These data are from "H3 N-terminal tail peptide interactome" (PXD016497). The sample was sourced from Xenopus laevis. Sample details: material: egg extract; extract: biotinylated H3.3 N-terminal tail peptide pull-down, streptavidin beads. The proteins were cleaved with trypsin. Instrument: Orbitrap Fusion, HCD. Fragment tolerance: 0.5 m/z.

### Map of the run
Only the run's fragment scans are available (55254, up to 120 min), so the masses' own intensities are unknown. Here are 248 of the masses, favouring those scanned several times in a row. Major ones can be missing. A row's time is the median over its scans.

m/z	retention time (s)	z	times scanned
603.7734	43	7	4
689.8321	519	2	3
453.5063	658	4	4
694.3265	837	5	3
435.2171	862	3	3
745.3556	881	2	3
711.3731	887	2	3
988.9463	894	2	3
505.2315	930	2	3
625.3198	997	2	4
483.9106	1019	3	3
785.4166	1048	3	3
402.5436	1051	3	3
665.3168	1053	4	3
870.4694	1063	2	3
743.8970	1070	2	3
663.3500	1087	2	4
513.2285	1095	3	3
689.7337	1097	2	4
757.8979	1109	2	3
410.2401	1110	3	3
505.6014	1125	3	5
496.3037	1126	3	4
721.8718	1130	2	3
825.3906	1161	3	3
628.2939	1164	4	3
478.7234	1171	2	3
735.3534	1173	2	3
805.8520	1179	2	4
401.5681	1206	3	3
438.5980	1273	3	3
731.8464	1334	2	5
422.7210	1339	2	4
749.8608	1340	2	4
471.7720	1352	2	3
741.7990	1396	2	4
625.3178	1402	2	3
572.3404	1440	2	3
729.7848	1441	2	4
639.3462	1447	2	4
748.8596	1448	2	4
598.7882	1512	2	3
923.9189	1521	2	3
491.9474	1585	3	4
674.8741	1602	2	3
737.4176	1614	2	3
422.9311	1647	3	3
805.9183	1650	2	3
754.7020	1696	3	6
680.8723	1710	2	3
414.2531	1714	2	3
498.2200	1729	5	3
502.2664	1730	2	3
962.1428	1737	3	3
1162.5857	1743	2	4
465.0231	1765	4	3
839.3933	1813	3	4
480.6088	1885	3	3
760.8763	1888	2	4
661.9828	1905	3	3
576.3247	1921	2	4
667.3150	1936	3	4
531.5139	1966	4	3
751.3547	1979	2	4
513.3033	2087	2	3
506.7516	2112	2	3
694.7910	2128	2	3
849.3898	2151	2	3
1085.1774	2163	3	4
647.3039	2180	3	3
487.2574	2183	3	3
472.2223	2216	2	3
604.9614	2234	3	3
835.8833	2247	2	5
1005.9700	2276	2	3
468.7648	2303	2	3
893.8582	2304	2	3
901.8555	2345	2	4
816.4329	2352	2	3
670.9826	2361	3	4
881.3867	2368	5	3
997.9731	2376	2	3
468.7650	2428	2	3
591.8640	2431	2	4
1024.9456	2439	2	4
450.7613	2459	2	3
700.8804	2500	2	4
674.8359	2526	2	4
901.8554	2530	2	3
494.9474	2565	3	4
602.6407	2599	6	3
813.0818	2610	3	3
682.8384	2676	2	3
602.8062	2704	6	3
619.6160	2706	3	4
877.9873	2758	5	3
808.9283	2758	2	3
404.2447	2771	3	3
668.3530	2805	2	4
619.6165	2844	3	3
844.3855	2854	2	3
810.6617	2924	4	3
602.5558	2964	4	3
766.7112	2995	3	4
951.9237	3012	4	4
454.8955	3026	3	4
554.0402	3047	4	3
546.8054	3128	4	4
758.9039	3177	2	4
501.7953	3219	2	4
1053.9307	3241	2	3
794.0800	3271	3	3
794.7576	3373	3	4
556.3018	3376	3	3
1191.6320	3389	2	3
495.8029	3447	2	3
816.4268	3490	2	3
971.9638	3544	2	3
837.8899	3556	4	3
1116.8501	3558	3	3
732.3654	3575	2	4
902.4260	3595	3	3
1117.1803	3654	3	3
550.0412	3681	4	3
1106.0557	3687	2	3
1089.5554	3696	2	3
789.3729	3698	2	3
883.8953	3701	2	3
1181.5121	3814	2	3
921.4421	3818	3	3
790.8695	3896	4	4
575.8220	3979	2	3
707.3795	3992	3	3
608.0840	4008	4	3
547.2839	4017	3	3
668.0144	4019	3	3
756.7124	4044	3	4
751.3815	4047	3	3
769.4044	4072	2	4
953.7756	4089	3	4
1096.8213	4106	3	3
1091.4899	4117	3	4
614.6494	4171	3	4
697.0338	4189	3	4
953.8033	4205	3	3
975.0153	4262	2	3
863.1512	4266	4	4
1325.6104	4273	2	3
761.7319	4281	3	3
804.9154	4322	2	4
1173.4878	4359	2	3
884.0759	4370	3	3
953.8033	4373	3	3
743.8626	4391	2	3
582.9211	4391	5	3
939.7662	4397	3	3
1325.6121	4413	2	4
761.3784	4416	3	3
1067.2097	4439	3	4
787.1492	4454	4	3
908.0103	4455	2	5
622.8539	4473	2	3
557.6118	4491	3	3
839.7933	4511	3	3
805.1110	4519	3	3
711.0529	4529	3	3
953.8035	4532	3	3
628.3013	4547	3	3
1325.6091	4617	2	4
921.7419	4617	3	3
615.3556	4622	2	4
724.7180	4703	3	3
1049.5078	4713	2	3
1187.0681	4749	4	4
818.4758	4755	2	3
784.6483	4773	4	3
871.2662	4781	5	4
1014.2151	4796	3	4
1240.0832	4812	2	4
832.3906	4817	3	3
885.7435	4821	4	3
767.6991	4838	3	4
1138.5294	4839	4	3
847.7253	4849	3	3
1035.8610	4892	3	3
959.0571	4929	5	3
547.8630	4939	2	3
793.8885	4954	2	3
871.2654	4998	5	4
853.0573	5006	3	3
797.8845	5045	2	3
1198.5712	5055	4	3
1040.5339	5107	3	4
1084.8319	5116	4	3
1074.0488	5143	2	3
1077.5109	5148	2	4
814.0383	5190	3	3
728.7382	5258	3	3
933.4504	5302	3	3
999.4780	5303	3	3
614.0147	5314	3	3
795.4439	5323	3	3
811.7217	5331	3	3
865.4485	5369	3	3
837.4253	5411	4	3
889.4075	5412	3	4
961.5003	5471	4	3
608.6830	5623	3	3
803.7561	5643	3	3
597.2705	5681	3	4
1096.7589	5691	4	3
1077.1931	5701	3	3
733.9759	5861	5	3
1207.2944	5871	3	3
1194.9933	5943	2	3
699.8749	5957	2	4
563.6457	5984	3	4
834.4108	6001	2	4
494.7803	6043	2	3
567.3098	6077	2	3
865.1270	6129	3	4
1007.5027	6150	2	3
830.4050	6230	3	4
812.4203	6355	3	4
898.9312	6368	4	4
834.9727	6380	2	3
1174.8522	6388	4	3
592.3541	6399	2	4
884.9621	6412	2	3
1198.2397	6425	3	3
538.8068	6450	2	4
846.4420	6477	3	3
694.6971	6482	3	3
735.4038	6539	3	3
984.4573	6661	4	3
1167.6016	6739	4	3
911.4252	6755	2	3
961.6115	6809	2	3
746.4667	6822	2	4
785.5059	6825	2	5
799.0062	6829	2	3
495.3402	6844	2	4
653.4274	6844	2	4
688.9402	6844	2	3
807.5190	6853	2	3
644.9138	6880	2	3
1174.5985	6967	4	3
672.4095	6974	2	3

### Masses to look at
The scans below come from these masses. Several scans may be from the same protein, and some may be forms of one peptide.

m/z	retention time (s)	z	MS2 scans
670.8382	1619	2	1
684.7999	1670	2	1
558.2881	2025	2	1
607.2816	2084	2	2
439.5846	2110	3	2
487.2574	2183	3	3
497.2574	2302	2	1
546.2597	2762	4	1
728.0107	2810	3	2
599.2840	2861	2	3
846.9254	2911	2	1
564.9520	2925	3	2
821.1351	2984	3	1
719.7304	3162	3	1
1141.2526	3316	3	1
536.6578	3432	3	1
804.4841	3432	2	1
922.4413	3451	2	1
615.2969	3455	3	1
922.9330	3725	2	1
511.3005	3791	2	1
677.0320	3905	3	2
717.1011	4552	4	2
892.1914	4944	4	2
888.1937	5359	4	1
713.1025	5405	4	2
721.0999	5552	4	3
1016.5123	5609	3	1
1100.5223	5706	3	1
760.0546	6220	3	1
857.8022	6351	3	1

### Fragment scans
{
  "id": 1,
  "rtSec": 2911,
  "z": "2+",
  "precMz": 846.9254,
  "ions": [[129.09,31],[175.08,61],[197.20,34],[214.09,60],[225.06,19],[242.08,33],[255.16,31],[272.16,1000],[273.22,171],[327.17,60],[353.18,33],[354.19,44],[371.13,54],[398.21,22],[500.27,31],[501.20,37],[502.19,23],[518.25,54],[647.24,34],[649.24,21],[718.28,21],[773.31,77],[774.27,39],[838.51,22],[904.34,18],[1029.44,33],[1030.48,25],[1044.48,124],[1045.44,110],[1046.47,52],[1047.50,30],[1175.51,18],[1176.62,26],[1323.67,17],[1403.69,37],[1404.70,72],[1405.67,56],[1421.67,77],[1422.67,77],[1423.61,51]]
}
Fragment assignments: 175.08 y1+ | 272.16 y2+ | 647.24 y5+ | 1044.48 y9+ | 1175.51 y10+ | 242.08 b2+ | 371.13 b3+ | 518.25 b4+ | 649.24 b5+ | 1046.47 b9+ | 1421.67 b12+ | 255.16 y2-NH3+ | 225.06 b2-NH3+ | 353.18 b3-H2O+ | 354.19 b3-NH3+ | 500.27 b4-H2O+ | 501.20 b4-NH3+ | 1029.44 b9-NH3+ | 1403.69 b12-H2O+ | 1404.70 b12-NH3+ | 214.09 a2+ | 1030.48 b9-NH3+ iso1 | 1047.50 b9+ iso1 | 1405.67 b12-NH3+ iso1 | 1422.67 b12+ iso1
Peptide call: QIEFMPTKAPYDPR [99%]

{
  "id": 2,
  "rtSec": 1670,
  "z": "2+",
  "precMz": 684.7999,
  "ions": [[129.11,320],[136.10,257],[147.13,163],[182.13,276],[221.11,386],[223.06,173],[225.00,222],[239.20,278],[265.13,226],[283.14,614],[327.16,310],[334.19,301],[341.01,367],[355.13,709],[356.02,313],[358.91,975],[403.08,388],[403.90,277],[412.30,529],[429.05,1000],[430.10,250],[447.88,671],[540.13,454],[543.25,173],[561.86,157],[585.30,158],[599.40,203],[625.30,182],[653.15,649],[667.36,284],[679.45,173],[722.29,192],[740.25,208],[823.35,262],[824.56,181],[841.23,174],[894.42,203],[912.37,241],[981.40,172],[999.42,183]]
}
Fragment assignments: 182.13 y1+ | 283.14 y2+ | 239.20 b2+ | 540.13 b5+ | 653.15 b6+ | 327.16 b6++ | 740.25 b7+ | 841.23 b8+ | 912.37 b9+ | 999.42 b10+ | 265.13 y2-H2O+ | 221.11 b2-H2O+ | 722.29 b7-H2O+ | 823.35 b8-H2O+ | 894.42 b9-H2O+ | 981.40 b10-H2O+ | 625.30 a6+ | 136.10 imm Y
Peptide call: HTDDALSTASSTY [99%]

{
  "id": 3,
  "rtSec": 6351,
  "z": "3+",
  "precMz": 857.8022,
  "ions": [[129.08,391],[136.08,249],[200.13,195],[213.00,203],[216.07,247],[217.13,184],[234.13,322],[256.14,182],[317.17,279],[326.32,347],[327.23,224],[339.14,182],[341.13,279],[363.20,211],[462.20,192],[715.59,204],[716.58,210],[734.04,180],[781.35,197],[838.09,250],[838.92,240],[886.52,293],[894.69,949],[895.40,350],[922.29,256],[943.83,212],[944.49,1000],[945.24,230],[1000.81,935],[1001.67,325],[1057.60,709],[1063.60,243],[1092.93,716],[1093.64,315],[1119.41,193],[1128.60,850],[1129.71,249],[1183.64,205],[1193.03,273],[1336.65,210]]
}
Fragment assignments: 234.13 y2+ | 363.20 y3+ | 462.20 y4+ | 781.35 y13++ | 838.09 y14++ | 894.69 y15++ | 944.49 y16++ | 1000.81 y17++ | 1092.93 y19++ | 1128.60 y20++ | 317.17 b3+ | 129.08 y1-H2O+ | 216.07 y2-H2O+ | 1119.41 y20-H2O++ | 1183.64 y21-NH3++ or y21-H2O++
Peptide call: TSQAALLVLLEQELIERSDVESK [50%]; or TSQAALLVLLEQEIIERSDVESK [50%]

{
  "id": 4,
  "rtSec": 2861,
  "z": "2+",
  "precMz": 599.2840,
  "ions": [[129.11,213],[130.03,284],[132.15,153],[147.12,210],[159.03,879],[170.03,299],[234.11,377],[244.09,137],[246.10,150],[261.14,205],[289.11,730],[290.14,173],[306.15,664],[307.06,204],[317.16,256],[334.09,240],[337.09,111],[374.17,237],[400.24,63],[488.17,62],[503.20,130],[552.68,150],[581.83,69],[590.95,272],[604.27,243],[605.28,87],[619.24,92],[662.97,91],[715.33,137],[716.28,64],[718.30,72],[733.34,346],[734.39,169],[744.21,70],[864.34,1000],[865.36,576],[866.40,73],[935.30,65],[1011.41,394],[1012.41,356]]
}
Fragment assignments: 147.12 y1+ | 246.10 y2+ | 317.16 y3+ | 374.17 y4+ | 503.20 y5+ | 604.27 y6+ | 733.34 y7+ | 864.34 y8+ | 1011.41 y9+ | 334.09 b2+ | 129.11 y1-H2O+ | 130.03 y1-NH3+ | 715.33 y7-H2O+ | 935.30 b8-NH3+ | 306.15 a2+ | 605.28 y6+ iso1 | 734.39 y7+ iso1 | 865.36 y8+ iso1
Peptide call: WFMETEGAVK [99%]

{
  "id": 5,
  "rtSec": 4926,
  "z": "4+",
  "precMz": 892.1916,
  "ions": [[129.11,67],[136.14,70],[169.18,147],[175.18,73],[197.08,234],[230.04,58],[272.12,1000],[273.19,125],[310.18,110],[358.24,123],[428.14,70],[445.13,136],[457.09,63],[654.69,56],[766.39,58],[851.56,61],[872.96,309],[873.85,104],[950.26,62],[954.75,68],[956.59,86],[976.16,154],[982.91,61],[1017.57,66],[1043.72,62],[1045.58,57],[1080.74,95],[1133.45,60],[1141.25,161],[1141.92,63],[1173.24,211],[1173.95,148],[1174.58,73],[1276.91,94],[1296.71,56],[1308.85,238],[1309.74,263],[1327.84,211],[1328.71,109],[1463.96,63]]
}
Fragment assignments: 175.18 y1+ | 272.12 y2+ | 982.91 y16++ | 1080.74 y18++ | 1308.85 y22++ | 872.96 y22+++ | 976.16 y25+++ | 230.04 b2+ | 358.24 b3+ | 445.13 b4+ | 428.14 b4-NH3+ | 136.14 imm Y
Peptide call: DNQSPVPVIPPM[Oxidation]DPVDRQIEFMPTKAPYDPR [60%]; or DNQSPVPVIPPMDPVDRQIEFM[Oxidation]PTKAPYDPR [30%]

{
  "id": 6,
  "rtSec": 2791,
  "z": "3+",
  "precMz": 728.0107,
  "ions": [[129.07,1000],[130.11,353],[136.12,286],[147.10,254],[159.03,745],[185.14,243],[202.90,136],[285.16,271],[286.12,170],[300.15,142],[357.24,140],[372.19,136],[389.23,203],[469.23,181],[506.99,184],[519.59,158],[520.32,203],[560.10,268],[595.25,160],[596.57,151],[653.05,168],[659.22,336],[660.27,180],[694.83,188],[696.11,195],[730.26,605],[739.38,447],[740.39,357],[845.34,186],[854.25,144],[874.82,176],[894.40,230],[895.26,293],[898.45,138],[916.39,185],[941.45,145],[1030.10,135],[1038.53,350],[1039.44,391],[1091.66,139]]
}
Fragment assignments: 147.10 y1+ | 739.38 y6+ | 941.45 y8+ | 1038.53 y9+ | 519.59 y9++ | 285.16 b2+ | 560.10 b4+ | 659.22 b5+ | 730.26 b6+ | 129.07 y1-H2O+ | 898.45 b7-H2O+ | 916.39 b7+ or b15++ | 136.12 imm Y | 159.03 imm W | 660.27 b5+ iso1
Peptide call: HM[Oxidation]FQVAWNNPSDPYKGFK [99%]

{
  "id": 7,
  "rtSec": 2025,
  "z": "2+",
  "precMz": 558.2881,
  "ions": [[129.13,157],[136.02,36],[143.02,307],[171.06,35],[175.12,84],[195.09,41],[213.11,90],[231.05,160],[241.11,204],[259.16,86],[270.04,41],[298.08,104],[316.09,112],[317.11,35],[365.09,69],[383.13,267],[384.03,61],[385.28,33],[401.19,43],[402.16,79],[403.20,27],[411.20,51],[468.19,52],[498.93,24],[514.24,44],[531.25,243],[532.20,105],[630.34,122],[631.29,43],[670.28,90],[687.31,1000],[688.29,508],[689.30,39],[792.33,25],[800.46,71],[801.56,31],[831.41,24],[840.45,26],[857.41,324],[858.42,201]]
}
Fragment assignments: 175.12 y1+ | 402.16 y3+ | 531.25 y4+ | 630.34 y5+ | 687.31 y6+ | 800.46 y7+ | 857.41 y8+ | 259.16 b2+ | 316.09 b3+ | 514.24 y4-NH3+ | 670.28 y6-NH3+ | 840.45 y8-NH3+ | 241.11 b2-H2O+ | 298.08 b3-H2O+ | 411.20 b4-H2O+ | 468.19 b5-H2O+ | 231.05 a2+ | 401.19 a4+ | 403.20 y3+ iso1 | 532.20 y4+ iso1 | 631.29 y5+ iso1 | 688.29 y6+ iso1 | 801.56 y7+ iso1 | 858.42 y8+ iso1
Peptide call: EEGIGVENLR [50%]; or EEGLGVENLR [50%]

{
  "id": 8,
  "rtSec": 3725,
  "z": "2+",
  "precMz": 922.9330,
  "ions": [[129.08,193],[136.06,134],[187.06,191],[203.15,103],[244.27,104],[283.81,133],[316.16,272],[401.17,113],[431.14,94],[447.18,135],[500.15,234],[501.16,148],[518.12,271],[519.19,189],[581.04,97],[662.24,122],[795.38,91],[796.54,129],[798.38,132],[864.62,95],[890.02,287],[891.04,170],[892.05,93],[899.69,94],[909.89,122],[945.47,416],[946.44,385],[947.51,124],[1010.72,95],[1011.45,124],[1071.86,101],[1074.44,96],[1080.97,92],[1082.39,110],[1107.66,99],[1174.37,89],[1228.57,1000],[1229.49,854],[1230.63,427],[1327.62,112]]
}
Fragment assignments: 662.24 y6+ | 945.47 y9+ | 1228.57 y12+ | 1327.62 y13+ | 187.06 b2+ | 316.16 b3+ | 447.18 b4+ | 518.12 b5+ | 129.08 y1-H2O+ | 500.15 b5-H2O+ | 1229.49 y12+ iso1
Peptide call: SVEMAVPADPAN[Deamidated]LDSEAK [85%]

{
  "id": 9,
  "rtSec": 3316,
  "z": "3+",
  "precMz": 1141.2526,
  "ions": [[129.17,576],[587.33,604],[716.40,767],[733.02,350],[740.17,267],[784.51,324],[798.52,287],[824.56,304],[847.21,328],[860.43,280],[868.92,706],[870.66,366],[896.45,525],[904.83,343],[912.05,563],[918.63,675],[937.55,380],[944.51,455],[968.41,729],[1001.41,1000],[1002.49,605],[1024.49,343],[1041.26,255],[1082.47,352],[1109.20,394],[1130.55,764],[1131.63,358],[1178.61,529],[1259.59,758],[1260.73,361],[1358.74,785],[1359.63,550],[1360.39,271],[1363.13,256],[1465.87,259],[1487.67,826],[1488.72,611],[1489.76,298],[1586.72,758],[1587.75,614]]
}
Fragment assignments: 587.33 y5+ | 716.40 y6+ | 944.51 y8+ | 1001.41 y9+ | 1130.55 y10+ | 1259.59 y11+ | 1358.74 y12+ | 1487.67 y13+ | 1586.72 y14+ | 1178.61 b11+ | 733.02 b14++ | 868.92 b17++ | 918.63 b18++ | 968.41 b19++ | 1082.47 b21++ | 798.52 y7-NH3+ | 860.43 b17-NH3++ or b17-H2O++ | 1002.49 y9+ iso1 | 1131.63 y10+ iso1 | 1260.73 y11+ iso1 | 1359.63 y12+ iso1 | 1488.72 y13+ iso1 | 1587.75 y14+ iso1
Peptide call: IKPGTNHVAFISAQNTGVVEVEEGEVEGNQLR [90%]

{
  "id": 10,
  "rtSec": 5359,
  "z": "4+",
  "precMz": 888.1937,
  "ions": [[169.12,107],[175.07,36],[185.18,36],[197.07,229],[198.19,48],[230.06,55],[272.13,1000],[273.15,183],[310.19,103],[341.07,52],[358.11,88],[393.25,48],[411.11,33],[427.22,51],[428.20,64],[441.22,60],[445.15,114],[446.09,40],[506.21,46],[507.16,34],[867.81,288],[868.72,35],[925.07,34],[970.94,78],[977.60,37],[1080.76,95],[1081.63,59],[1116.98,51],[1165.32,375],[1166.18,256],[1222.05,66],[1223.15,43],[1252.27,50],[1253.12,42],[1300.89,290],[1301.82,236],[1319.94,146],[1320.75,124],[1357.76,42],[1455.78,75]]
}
Fragment assignments: 175.07 y1+ | 272.13 y2+ | 925.07 y15++ | 1080.76 y18++ | 1252.27 y21++ | 1300.89 y22++ | 867.81 y22+++ | 230.06 b2+ | 358.11 b3+ | 445.15 b4+ | 341.07 b3-NH3+ | 427.22 b4-H2O+ | 428.20 b4-NH3+ | 446.09 b4+ iso1
Peptide call: DNQSPVPVIPPMDPVDRQIEFMPTKAPYDPR [90%]

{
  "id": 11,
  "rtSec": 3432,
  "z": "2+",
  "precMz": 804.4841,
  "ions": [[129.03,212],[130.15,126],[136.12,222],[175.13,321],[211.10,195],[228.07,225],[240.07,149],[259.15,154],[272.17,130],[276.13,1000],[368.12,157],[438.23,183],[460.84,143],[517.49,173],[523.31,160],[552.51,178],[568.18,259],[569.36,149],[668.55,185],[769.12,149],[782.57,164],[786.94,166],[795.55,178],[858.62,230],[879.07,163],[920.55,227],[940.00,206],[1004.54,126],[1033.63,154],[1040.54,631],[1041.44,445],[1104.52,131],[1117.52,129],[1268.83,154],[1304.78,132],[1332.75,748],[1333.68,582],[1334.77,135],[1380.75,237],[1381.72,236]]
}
Fragment assignments: 175.13 y1+ | 276.13 y2+ | 1040.54 y10+ | 1380.75 y14+ | 769.12 y15++ | 228.07 b2+ | 568.18 b6+ | 920.55 b10+ | 460.84 b10++ | 1033.63 b11+ | 517.49 b11++ | 1104.52 b12+ | 1332.75 b14+ | 259.15 y2-NH3+ | 211.10 b2-NH3+ | 438.23 b5-NH3+ | 1304.78 a14+ | 795.55 p-H2O++ | 1041.44 y10+ iso1 | 1333.68 b14+ iso1 | 1381.72 y14+ iso1
Peptide call: ARLGGIPVGVIAVETR [99%]

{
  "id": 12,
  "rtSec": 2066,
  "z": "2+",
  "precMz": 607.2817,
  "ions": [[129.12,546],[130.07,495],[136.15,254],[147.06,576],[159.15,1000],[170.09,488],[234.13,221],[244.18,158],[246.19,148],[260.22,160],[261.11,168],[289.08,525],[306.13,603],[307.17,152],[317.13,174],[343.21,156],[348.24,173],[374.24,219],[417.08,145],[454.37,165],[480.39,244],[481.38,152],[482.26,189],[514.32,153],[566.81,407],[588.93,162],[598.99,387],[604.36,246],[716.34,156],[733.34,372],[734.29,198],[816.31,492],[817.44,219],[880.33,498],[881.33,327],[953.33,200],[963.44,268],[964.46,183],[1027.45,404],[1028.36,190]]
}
Relative to scan 4, this peptide measures about 16.00 Da heavier. The peaks in common include that scan's y1+, y2+, y3+, y4+, y6+ and y7+. Moved by the same mass: that scan's y8+ to 880.33, y9+ to 1027.45.
Fragment assignments: 147.06 y1+ | 246.19 y2+ | 317.13 y3+ | 374.24 y4+ | 604.36 y6+ | 733.34 y7+ | 880.33 y8+ | 1027.45 y9+ | 514.32 y9++ | 129.12 y1-H2O+ | 716.34 y7-NH3+ | 306.13 a2+ | 734.29 y7+ iso1 | 881.33 y8+ iso1 | 1028.36 y9+ iso1
Peptide call: WFM[Oxidation]ETEGAVK [99%]

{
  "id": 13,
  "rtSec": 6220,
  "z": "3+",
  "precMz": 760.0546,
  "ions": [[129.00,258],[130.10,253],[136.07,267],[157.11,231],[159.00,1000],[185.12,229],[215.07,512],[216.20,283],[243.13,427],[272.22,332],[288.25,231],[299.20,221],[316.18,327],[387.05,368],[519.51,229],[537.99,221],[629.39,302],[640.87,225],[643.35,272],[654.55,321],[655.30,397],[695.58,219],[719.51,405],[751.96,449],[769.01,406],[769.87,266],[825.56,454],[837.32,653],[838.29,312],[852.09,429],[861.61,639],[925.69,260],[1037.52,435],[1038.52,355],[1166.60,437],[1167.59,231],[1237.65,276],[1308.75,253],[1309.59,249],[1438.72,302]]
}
Fragment assignments: 272.22 y2+ | 643.35 y6+ | 837.32 y8+ | 1037.52 y10+ | 519.51 y10++ | 1166.60 y11+ | 1237.65 y12+ | 1308.75 y13+ | 655.30 y13++ | 719.51 y14++ | 769.01 y15++ | 825.56 y16++ | 925.69 y18++ | 243.13 b2+ | 629.39 b5+ | 157.11 y1-H2O+ | 215.07 a2+ | 159.00 imm W | 838.29 y8+ iso1 | 1038.52 y10+ iso1 | 1167.59 y11+ iso1 | 1309.59 y13+ iso1
Peptide call: LEWEALVEAAESLGHGSNLPR [99%]

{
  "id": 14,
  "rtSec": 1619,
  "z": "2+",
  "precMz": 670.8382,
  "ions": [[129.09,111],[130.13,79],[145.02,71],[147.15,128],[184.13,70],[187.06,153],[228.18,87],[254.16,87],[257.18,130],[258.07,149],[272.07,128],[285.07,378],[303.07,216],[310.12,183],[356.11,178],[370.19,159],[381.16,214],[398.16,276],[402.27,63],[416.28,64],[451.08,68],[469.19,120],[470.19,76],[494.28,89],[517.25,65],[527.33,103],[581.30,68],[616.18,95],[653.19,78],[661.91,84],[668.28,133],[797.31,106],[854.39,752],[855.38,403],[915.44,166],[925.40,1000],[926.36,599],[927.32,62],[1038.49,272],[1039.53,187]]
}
Fragment assignments: 147.15 y1+ | 310.12 y2+ | 381.16 y3+ | 494.28 y4+ | 581.30 y5+ | 668.28 y6+ | 797.31 y7+ | 854.39 y8+ | 925.40 y9+ | 1038.49 y10+ | 145.02 b2+ | 303.07 b4+ | 416.28 b5+ | 129.09 y1-H2O+ | 184.13 b3-H2O+ | 285.07 b4-H2O+ | 398.16 b5-H2O+ | 469.19 b6-H2O+ | 661.91 p-H2O++ | 855.38 y8+ iso1 | 926.36 y9+ iso1 | 1039.53 y10+ iso1
Peptide call: GSGTIAGESSLAYK [99%]

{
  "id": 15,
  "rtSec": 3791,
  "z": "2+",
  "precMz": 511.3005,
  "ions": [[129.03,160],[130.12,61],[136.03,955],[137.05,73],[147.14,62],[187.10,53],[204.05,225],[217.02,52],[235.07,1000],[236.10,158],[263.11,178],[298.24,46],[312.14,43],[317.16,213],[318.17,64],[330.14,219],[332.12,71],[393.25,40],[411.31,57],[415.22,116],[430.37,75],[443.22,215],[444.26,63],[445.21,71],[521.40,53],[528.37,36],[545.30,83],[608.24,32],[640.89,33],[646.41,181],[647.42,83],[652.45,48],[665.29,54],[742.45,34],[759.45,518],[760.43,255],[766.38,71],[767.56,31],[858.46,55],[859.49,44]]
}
Fragment assignments: 147.14 y1+ | 204.05 y2+ | 317.16 y3+ | 430.37 y4+ | 545.30 y5+ | 646.41 y6+ | 759.45 y7+ | 263.11 b2+ | 129.03 y1-H2O+ | 187.10 y2-NH3+ | 528.37 y5-NH3+ | 742.45 y7-NH3+ | 235.07 a2+ | 647.42 y6+ iso1 | 760.43 y7+ iso1
Peptide call: YVLTDIIGK [99%]

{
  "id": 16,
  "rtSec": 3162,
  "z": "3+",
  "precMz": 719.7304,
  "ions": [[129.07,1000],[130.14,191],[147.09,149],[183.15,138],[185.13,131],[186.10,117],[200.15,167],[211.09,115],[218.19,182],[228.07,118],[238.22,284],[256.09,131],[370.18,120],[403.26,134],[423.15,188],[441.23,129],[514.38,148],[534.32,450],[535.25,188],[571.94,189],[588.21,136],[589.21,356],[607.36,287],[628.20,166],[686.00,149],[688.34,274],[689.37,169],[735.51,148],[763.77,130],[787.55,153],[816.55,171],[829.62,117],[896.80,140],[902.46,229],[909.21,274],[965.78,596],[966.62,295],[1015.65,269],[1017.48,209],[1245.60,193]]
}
Fragment assignments: 147.09 y1+ | 218.19 y2+ | 238.22 y5++ | 589.21 y6+ | 688.34 y7+ | 787.55 y8+ | 902.46 y9+ | 1017.48 y10+ | 1245.60 y12+ | 909.21 y18++ | 965.78 y19++ | 228.07 b2+ | 514.38 b10++ | 628.20 b12++ | 686.00 b13++ | 735.51 b14++ | 129.07 y1-H2O+ | 370.18 y4-H2O+ | 211.09 b2-NH3+ | 200.15 a2+ or y2-H2O+
Peptide call: KVIGELSGKDLDDVVNSGLAK [99%]

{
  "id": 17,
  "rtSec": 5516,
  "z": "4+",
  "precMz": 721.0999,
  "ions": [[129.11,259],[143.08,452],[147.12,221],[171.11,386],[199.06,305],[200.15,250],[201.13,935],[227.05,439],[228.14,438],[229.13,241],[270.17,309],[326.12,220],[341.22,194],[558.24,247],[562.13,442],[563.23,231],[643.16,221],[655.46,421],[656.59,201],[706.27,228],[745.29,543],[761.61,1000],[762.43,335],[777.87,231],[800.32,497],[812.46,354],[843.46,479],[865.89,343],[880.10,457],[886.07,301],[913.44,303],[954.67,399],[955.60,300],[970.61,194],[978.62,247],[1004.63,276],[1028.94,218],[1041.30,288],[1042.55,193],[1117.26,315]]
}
Fragment assignments: 562.13 y5+ | 812.46 y7+ | 655.46 y11++ | 761.61 y13++ | 171.11 b2+ | 270.17 b3+ | 978.62 y17-H2O++ | 777.87 b15-H2O++ | 143.08 a2+
Peptide call: GLVQANPEVAMDC[Dioxidation]IVHMTQHITSAQR [30%]

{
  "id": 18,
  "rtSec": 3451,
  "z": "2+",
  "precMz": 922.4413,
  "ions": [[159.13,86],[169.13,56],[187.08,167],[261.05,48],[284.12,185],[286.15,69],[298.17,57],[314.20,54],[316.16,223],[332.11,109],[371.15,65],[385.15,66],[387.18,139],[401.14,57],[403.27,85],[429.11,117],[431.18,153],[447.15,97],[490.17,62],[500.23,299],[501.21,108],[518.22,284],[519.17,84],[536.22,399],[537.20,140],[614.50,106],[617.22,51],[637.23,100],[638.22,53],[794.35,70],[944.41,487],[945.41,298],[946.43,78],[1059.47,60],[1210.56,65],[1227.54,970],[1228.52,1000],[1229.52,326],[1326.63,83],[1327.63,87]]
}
Relative to scan 8, this peptide measures about 0.98 Da lighter. Recurring here: scan 8's b2+, b3+, b4+ and b5+.
Fragment assignments: 944.41 y9+ | 1059.47 y10+ | 1227.54 y12+ | 614.50 y12++ | 1326.63 y13+ | 187.08 b2+ | 316.16 b3+ | 447.15 b4+ | 518.22 b5+ | 617.22 b6+ | 1210.56 y12-NH3+ | 169.13 b2-H2O+ | 298.17 b3-H2O+ | 429.11 b4-H2O+ | 500.23 b5-H2O+ | 159.13 a2+ | 490.17 a5+ | 501.21 b5-H2O+ iso1 | 519.17 b5+ iso1 | 945.41 y9+ iso1 | 1327.63 y13+ iso1
Peptide call: SVEMAVPADPANLDSEAK [90%]

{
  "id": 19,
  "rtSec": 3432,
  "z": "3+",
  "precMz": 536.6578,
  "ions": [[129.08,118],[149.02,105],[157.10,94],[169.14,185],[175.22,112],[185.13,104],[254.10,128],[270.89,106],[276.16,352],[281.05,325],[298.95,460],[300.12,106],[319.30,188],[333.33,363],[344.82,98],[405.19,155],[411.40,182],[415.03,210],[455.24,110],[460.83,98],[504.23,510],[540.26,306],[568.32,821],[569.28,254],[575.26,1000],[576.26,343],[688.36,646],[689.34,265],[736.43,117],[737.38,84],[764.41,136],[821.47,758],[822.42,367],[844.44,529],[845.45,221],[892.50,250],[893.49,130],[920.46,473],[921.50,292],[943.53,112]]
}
The same neutral mass as scan 11, in a different charge state and at about the same time. Shared peaks include scan 11's b6+, b10+, b10++, y1+ and y2+.
Fragment assignments: 175.22 y1+ | 276.16 y2+ | 405.19 y3+ | 504.23 y4+ | 575.26 y5+ | 688.36 y6+ | 344.82 y6++ | 844.44 y8+ | 943.53 y9+ | 455.24 b5+ | 568.32 b6+ | 333.33 b7++ | 764.41 b8+ | 821.47 b9+ | 411.40 b9++ | 920.46 b10+ | 460.83 b10++ | 157.10 y1-H2O+ | 569.28 b6+ iso1 | 576.26 y5+ iso1 | 689.34 y6+ iso1 | 822.42 b9+ iso1 | 845.45 y8+ iso1 | 921.50 b10+ iso1
Peptide call: ARLGGIPVGVIAVETR [99%]

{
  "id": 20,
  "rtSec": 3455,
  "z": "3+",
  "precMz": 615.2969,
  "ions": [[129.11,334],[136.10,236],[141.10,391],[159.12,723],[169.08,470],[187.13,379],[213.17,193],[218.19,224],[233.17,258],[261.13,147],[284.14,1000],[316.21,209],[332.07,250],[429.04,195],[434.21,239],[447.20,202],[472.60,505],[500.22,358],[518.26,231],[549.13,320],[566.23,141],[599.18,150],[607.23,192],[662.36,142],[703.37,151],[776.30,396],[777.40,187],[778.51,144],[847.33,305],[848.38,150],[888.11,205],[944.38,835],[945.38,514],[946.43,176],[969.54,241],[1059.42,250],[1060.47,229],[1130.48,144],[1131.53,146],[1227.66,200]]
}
The same neutral mass as scan 18, in a different charge state and at about the same time. The peaks in common include scan 18's b2+, b3+, b4+, b5+, y9+, y10+ and y12+.
Fragment assignments: 218.19 y2+ | 434.21 y4+ | 549.13 y5+ | 662.36 y6+ | 776.30 y7+ | 847.33 y8+ | 944.38 y9+ | 472.60 y9++ | 1059.42 y10+ | 1130.48 y11+ | 566.23 y11++ | 1227.66 y12+ | 187.13 b2+ | 316.21 b3+ | 447.20 b4+ | 518.26 b5+ | 129.11 y1-H2O+ | 169.08 b2-H2O+ | 429.04 b4-H2O+ | 500.22 b5-H2O+ | 599.18 b6-H2O+ | 159.12 a2+ | 777.40 y7+ iso1 | 848.38 y8+ iso1 | 945.38 y9+ iso1
Peptide call: SVEMAVPADPANLDSEAK [99%]

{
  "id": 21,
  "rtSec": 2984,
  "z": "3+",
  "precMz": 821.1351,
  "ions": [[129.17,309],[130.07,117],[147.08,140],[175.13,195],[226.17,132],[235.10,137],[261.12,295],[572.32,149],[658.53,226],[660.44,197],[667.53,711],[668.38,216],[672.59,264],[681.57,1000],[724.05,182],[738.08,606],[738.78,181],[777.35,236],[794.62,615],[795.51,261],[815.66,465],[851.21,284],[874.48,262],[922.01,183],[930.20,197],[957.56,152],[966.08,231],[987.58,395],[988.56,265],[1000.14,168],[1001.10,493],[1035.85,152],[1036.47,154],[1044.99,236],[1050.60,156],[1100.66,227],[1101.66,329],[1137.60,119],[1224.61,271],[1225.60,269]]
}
Fragment assignments: 147.08 y1+ | 261.12 y2+ | 660.44 y7+ | 874.48 y9+ | 987.58 y10+ | 1100.66 y11+ | 667.53 b6+ | 1137.60 b10+ | 1224.61 b11+ | 681.57 b12++ | 738.08 b13++ | 794.62 b14++ | 851.21 b15++ | 930.20 b17++ | 1044.99 b20++ | 129.17 y1-H2O+ | 672.59 b12-H2O++ | 1000.14 b19-H2O++ | 668.38 b6+ iso1 | 988.56 y10+ iso1
Peptide call: LGQRVIQVENSHIILTGASALNK [99%]

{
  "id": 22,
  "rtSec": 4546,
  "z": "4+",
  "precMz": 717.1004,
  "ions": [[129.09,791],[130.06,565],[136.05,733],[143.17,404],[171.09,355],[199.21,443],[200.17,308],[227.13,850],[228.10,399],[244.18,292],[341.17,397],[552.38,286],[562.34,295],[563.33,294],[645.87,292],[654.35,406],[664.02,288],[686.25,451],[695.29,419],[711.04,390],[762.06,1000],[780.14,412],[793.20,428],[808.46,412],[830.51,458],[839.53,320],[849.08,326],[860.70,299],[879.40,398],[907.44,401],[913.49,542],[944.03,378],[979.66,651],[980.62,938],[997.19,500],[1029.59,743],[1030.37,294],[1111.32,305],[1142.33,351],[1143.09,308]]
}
Fragment assignments: 562.34 y5+ | 944.03 y16++ | 1142.33 y20++ | 171.09 b2+ | 839.53 b16++ | 143.17 a2+ | 762.06 b15-H2O++ or y20+++ | 979.66 y17++ or b10+
Peptide call: GLVQANPEVAMDCIVHM[Oxidation]TQHITSAQR [45%]; or GLVQANPEVAM[Oxidation]DCIVHMTQHITSAQR [15%]

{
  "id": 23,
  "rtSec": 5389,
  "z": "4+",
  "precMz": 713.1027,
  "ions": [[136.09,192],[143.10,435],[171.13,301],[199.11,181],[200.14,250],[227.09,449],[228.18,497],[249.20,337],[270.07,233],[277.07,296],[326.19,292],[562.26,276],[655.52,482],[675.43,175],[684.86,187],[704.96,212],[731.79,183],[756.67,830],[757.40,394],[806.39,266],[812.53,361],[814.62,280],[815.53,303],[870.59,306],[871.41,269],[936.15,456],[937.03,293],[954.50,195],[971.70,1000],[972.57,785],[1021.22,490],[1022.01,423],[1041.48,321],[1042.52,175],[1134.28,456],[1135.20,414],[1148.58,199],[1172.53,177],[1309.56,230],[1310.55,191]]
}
Fragment assignments: 562.26 y5+ | 675.43 y6+ | 812.53 y7+ | 1041.48 y9+ | 1172.53 y10+ | 1309.56 y11+ | 655.52 y11++ | 704.96 y12++ | 870.59 y15++ | 936.15 y16++ | 971.70 y17++ | 1021.22 y18++ | 1134.28 y20++ | 756.67 y20+++ | 171.13 b2+ | 270.07 b3+ | 143.10 a2+ | 1042.52 y9+ iso1 | 1310.55 y11+ iso1
Peptide call: GLVQANPEVAMDCIVHMTQHITSAQR [99%]

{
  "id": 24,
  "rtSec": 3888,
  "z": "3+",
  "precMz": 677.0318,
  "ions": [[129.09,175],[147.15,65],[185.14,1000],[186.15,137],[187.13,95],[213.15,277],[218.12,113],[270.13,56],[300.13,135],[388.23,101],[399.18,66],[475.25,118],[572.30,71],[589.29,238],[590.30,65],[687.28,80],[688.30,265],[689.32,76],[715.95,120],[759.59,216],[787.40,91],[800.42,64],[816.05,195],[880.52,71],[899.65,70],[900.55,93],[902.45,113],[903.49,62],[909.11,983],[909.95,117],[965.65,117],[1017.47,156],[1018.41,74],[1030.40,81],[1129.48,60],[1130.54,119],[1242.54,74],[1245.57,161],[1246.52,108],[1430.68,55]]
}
Against scan 16, the neutral mass is about 128.10 Da lighter. Shared peaks include that scan's y6+, y7+, y8+, y9+, y10+, y12+, y18++ and y19++.
Fragment assignments: 147.15 y1+ | 218.12 y2+ | 388.23 y4+ | 475.25 y5+ | 589.29 y6+ | 688.30 y7+ | 787.40 y8+ | 902.45 y9+ | 1017.47 y10+ | 1130.54 y11+ | 1245.57 y12+ | 687.28 y13++ | 1430.68 y14+ | 715.95 y14++ | 759.59 y15++ | 816.05 y16++ | 880.52 y17++ | 909.11 y18++ | 965.65 y19++ | 213.15 b2+ | 270.13 b3+ | 399.18 b4+ | 300.13 b6++ | 1242.54 b12+ | 129.09 y1-H2O+ | 572.30 y6-NH3+ | 185.14 a2+ | 590.30 y6+ iso1 | 689.32 y7+ iso1 | 903.49 y9+ iso1 | 1018.41 y10+ iso1 | 1246.52 y12+ iso1
Peptide call: VIGELSGKDLDDVVNSGLAK [99%]

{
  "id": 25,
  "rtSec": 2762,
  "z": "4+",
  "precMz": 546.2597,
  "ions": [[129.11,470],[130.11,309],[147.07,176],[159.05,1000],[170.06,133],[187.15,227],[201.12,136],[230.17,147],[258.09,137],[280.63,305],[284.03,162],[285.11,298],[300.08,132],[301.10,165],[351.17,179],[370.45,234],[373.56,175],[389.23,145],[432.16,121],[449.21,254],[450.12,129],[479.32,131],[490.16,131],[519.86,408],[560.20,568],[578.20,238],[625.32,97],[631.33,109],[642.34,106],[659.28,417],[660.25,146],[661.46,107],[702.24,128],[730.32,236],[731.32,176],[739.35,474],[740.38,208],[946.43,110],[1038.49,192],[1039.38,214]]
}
The same neutral mass as scan 6, in a different charge state and at about the same time. The peaks in common include scan 6's b2+, b4+, b5+, b6+, y1+, y6+, y9+ and y9++.
Fragment assignments: 147.07 y1+ | 351.17 y3+ | 479.32 y4+ | 642.34 y5+ | 739.35 y6+ | 370.45 y6++ | 1038.49 y9+ | 519.86 y9++ | 285.11 b2+ | 432.16 b3+ | 560.20 b4+ | 280.63 b4++ | 659.28 b5+ | 730.32 b6+ | 129.11 y1-H2O+ | 159.05 imm W | 660.25 b5+ iso1 | 740.38 y6+ iso1
Peptide call: HM[Oxidation]FQVAWNNPSDPYKGFK [99%]

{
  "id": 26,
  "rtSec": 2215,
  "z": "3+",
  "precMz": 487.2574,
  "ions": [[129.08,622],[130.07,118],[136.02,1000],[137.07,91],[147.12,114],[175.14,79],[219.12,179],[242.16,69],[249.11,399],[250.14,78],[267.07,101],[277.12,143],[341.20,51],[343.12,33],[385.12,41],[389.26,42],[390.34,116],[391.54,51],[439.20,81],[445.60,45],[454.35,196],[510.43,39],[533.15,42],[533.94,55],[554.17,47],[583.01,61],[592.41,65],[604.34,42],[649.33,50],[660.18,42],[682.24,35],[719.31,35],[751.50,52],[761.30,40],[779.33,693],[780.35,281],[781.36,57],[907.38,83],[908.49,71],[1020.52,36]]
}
Fragment assignments: 175.14 y1+ | 439.20 y3+ | 554.17 y4+ | 682.24 y5+ | 779.33 y6+ | 390.34 y6++ | 907.38 y7+ | 454.35 y7++ | 1020.52 y8+ | 592.41 y9++ | 649.33 y10++ | 277.12 b2+ | 249.11 a2+ | 136.02 imm Y | 780.35 y6+ iso1
Peptide call: YLYLKPQDYTR [99%]

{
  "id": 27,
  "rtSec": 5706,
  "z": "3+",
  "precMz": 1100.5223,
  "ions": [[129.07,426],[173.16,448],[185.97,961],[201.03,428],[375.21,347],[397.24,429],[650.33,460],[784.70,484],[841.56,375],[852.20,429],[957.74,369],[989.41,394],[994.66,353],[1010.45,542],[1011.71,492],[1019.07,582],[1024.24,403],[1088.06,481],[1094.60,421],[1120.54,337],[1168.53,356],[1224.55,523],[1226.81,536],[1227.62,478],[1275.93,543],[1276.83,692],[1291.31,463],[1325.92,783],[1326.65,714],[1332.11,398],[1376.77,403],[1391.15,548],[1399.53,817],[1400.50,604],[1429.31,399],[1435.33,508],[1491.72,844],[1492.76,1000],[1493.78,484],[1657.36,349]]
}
Fragment assignments: 375.21 y3+ | 1010.45 y9+ | 1491.72 y14+ | 1226.81 y22++ | 1275.93 y23++ | 1325.92 y24++ | 1399.53 y25++ | 185.97 b2+ | 650.33 b6+ | 989.41 b18++ or y18++ | 1224.55 y11+ or b11+ | 1094.60 p-H2O+++
Peptide call: ANMDAFVVDNFVNNEKPAVTLASNFTDAER [90%]

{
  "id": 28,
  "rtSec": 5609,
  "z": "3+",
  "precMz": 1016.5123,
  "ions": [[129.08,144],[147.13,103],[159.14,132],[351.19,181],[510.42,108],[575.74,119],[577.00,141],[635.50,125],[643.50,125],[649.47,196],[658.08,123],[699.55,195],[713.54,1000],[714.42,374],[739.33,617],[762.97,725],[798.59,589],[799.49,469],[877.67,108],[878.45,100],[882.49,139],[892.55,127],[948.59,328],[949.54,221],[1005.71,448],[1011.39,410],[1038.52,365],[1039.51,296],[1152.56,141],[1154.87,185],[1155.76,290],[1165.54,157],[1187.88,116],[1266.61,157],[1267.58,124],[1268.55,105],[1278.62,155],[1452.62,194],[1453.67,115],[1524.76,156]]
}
Relative to scan 6, this peptide measures about 865.50 Da heavier. The peaks in common include scan 6's y1+, y6+ and y9+. Shifted by that mass: that scan's b5+ to 1524.76 (b13+ here).
Fragment assignments: 147.13 y1+ | 351.19 y3+ | 739.33 y6+ | 1038.52 y9+ | 1152.56 y10+ | 577.00 y10++ | 1266.61 y11+ | 1452.62 y12+ | 882.49 b8+ | 510.42 b9++ | 575.74 b10++ | 649.47 b11++ | 713.54 b12++ | 1524.76 b13+ | 762.97 b13++ | 798.59 b14++ | 948.59 b16++ | 1005.71 b17++ | 1154.87 b20++ | 129.08 y1-H2O+ | 159.14 imm W | 1039.51 y9+ iso1 | 1267.58 y11+ iso1 | 1453.67 y12+ iso1
Peptide call: IGLAEELRHMFQVAWNNPSDPYKGFK [99%]

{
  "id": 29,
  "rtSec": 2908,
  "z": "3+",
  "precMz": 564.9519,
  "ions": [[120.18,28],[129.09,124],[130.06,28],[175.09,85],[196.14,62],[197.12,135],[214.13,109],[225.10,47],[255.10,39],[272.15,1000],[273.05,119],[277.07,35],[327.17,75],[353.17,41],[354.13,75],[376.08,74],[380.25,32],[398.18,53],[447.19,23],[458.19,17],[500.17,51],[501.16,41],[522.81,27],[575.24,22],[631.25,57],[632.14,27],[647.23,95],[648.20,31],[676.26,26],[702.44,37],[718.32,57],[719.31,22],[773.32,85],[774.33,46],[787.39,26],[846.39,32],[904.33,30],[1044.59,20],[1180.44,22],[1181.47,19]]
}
Same neutral mass as scan 1, in a different charge state and at about the same time. The peaks in common include that scan's y1+, y2+, y5+ and y9+.
Fragment assignments: 175.09 y1+ | 272.15 y2+ | 647.23 y5+ | 718.32 y6+ | 846.39 y7+ | 1044.59 y9+ | 522.81 y9++ | 255.10 y2-NH3+ | 225.10 b2-NH3+ | 353.17 b3-H2O+ | 354.13 b3-NH3+ | 500.17 b4-H2O+ | 631.25 b5-H2O+ | 702.44 b12-H2O++ | 214.13 a2+ | 120.18 imm F | 632.14 b5-H2O+ iso1 | 648.20 y5+ iso1 | 719.31 y6+ iso1
Peptide call: QIEFMPTKAPYDPR [90%]

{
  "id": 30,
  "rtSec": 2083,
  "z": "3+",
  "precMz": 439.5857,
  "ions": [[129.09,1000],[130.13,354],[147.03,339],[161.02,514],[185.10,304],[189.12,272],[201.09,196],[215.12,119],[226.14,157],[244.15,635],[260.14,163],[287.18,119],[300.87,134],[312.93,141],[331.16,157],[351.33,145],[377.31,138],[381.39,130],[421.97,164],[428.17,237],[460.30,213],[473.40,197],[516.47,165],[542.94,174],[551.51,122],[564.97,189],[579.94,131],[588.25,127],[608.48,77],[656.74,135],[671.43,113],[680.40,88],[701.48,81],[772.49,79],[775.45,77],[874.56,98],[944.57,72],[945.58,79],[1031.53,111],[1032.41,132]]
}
Fragment assignments: 147.03 y1+ | 260.14 y2+ | 460.30 y4+ | 588.25 y5+ | 701.48 y6+ | 351.33 y6++ | 1031.53 y10+ | 516.47 y10++ | 564.97 y11++ | 608.48 y12++ | 189.12 b2+ | 129.09 y1-H2O+ | 161.02 a2+
Peptide call: TSPSAGDIKSILK [99%]

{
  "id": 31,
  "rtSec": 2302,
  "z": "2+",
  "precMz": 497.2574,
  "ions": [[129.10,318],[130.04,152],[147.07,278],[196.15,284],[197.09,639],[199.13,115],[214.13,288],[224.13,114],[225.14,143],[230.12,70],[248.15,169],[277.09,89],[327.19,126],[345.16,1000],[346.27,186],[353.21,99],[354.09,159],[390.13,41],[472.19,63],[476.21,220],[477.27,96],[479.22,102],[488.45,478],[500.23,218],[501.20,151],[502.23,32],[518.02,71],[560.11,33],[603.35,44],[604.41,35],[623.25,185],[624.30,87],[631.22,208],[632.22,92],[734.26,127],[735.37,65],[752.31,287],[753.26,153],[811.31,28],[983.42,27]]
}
Fragment assignments: 147.07 y1+ | 248.15 y2+ | 345.16 y3+ | 476.21 y4+ | 623.25 y5+ | 752.31 y6+ | 129.10 y1-H2O+ | 230.12 y2-H2O+ | 327.19 y3-H2O+ | 734.26 y6-H2O+ | 224.13 b2-H2O+ | 225.14 b2-NH3+ | 353.21 b3-H2O+ | 354.09 b3-NH3+ | 500.23 b4-H2O+ | 631.22 b5-H2O+ | 214.13 a2+ | 488.45 p-H2O++ | 477.27 y4+ iso1 | 624.30 y5+ iso1 | 753.26 y6+ iso1
Peptide call: QIEFMPTK [99%]

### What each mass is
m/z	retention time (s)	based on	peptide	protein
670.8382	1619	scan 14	GSGTIAGESSLAYK	acetyl-CoA carboxylase (A0A1L8HZX3)
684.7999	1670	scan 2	HTDDALSTASSTY	ppp4r1.L
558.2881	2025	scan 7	EEGIGVENLR (I or L uncertain)	acetyl-CoA carboxylase (A0A1L8HZX3)
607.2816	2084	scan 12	WFM[Oxidation]ETEGAVK	acetyl-CoA carboxylase (A0A1L8HZX3)
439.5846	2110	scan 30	TSPSAGDIKSILK	Large ribosomal subunit protein P2 (A0A974HXZ6)
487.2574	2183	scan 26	YLYLKPQDYTR	acetyl-CoA carboxylase (A0A1L8HZX3)
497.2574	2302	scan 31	QIEFMPTK	acetyl-CoA carboxylase (A0A1L8HZX3)
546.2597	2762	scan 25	HM[Oxidation]FQVAWNNPSDPYKGFK	acetyl-CoA carboxylase (A0A1L8HZX3)
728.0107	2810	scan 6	HM[Oxidation]FQVAWNNPSDPYKGFK	acetyl-CoA carboxylase (A0A1L8HZX3)
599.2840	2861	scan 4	WFMETEGAVK	acetyl-CoA carboxylase (A0A1L8HZX3)
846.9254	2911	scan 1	QIEFMPTKAPYDPR	acetyl-CoA carboxylase (A0A1L8HZX3)
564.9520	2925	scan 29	QIEFMPTKAPYDPR	acetyl-CoA carboxylase (A0A1L8HZX3)
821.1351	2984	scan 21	LGQRVIQVENSHIILTGASALNK	acetyl-CoA carboxylase (A0A1L8HZX3)
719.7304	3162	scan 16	KVIGELSGKDLDDVVNSGLAK	Large ribosomal subunit protein P2 (A0A974HXZ6)
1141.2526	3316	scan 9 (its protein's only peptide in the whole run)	IKPGTNHVAFISAQNTGVVEVEEGEVEGNQLR	thap4.S (rests on one peptide)
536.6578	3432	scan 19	ARLGGIPVGVIAVETR	acetyl-CoA carboxylase (A0A1L8HZX3)
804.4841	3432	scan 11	ARLGGIPVGVIAVETR	acetyl-CoA carboxylase (A0A1L8HZX3)
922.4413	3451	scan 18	SVEMAVPADPANLDSEAK	acetyl-CoA carboxylase (A0A1L8HZX3)
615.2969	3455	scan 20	SVEMAVPADPANLDSEAK	acetyl-CoA carboxylase (A0A1L8HZX3)
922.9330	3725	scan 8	SVEMAVPADPAN[Deamidated]LDSEAK	acetyl-CoA carboxylase (A0A1L8HZX3)
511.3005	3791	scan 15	YVLTDIIGK	acetyl-CoA carboxylase (A0A1L8HZX3)
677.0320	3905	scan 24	VIGELSGKDLDDVVNSGLAK	Large ribosomal subunit protein P2 (A0A974HXZ6)
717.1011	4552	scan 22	GLVQANPEVAMDCIVHM[Oxidation]TQHITSAQR (only a guess)	acetyl-CoA carboxylase (A0A1L8HZX3), if the peptide is right
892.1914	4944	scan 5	DNQSPVPVIPPM[Oxidation]DPVDRQIEFMPTKAPYDPR (site uncertain)	acetyl-CoA carboxylase (A0A1L8HZX3)
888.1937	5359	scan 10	DNQSPVPVIPPMDPVDRQIEFMPTKAPYDPR	acetyl-CoA carboxylase (A0A1L8HZX3)
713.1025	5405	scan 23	GLVQANPEVAMDCIVHMTQHITSAQR	acetyl-CoA carboxylase (A0A1L8HZX3)
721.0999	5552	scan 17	GLVQANPEVAMDC[Dioxidation]IVHMTQHITSAQR (only a guess)	acetyl-CoA carboxylase (A0A1L8HZX3), if the peptide is right
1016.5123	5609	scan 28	IGLAEELRHMFQVAWNNPSDPYKGFK	acetyl-CoA carboxylase (A0A1L8HZX3)
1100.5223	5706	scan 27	ANMDAFVVDNFVNNEKPAVTLASNFTDAER	KHC
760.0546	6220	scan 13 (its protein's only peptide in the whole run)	LEWEALVEAAESLGHGSNLPR	Multifunctional methyltransferase subunit TRM112-like protein (A0A974CZN9) (rests on one peptide)
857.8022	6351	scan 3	TSQAALLVLLEQELIERSDVESK (I or L uncertain)	ppp4r1.L

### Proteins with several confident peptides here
- Scans 1, 4, 5, 6, 7, 8, 10, 11, 12, 14, 15, 18, 19, 20, 21, 23, 25, 26, 28, 29 and 31: 14 peptides of acetyl-CoA carboxylase (LOC108715603, A0A1L8HZX3). These scans cover residues 1803-1839, 1859-1891, 1913-1935, 1984-2014, 2055-2088, 2330-2339 and 2385-2410 of its 2426 residues. Scans 17 and 22 may belong here too.
- Scans 2 and 3: 2 peptides of Serine/threonine-protein phosphatase 4 regulatory subunit 1 (ppp4r1.L, A0A8J0VHD4). These scans cover residues 150-172 and 936-948 of its 948 residues.
- Scans 16, 24 and 30: 3 peptides of Large ribosomal subunit protein P2 (XELAEV_18011978mg, A0A974HXZ6). These scans cover residues 40-52 and 65-85 of its 135 residues.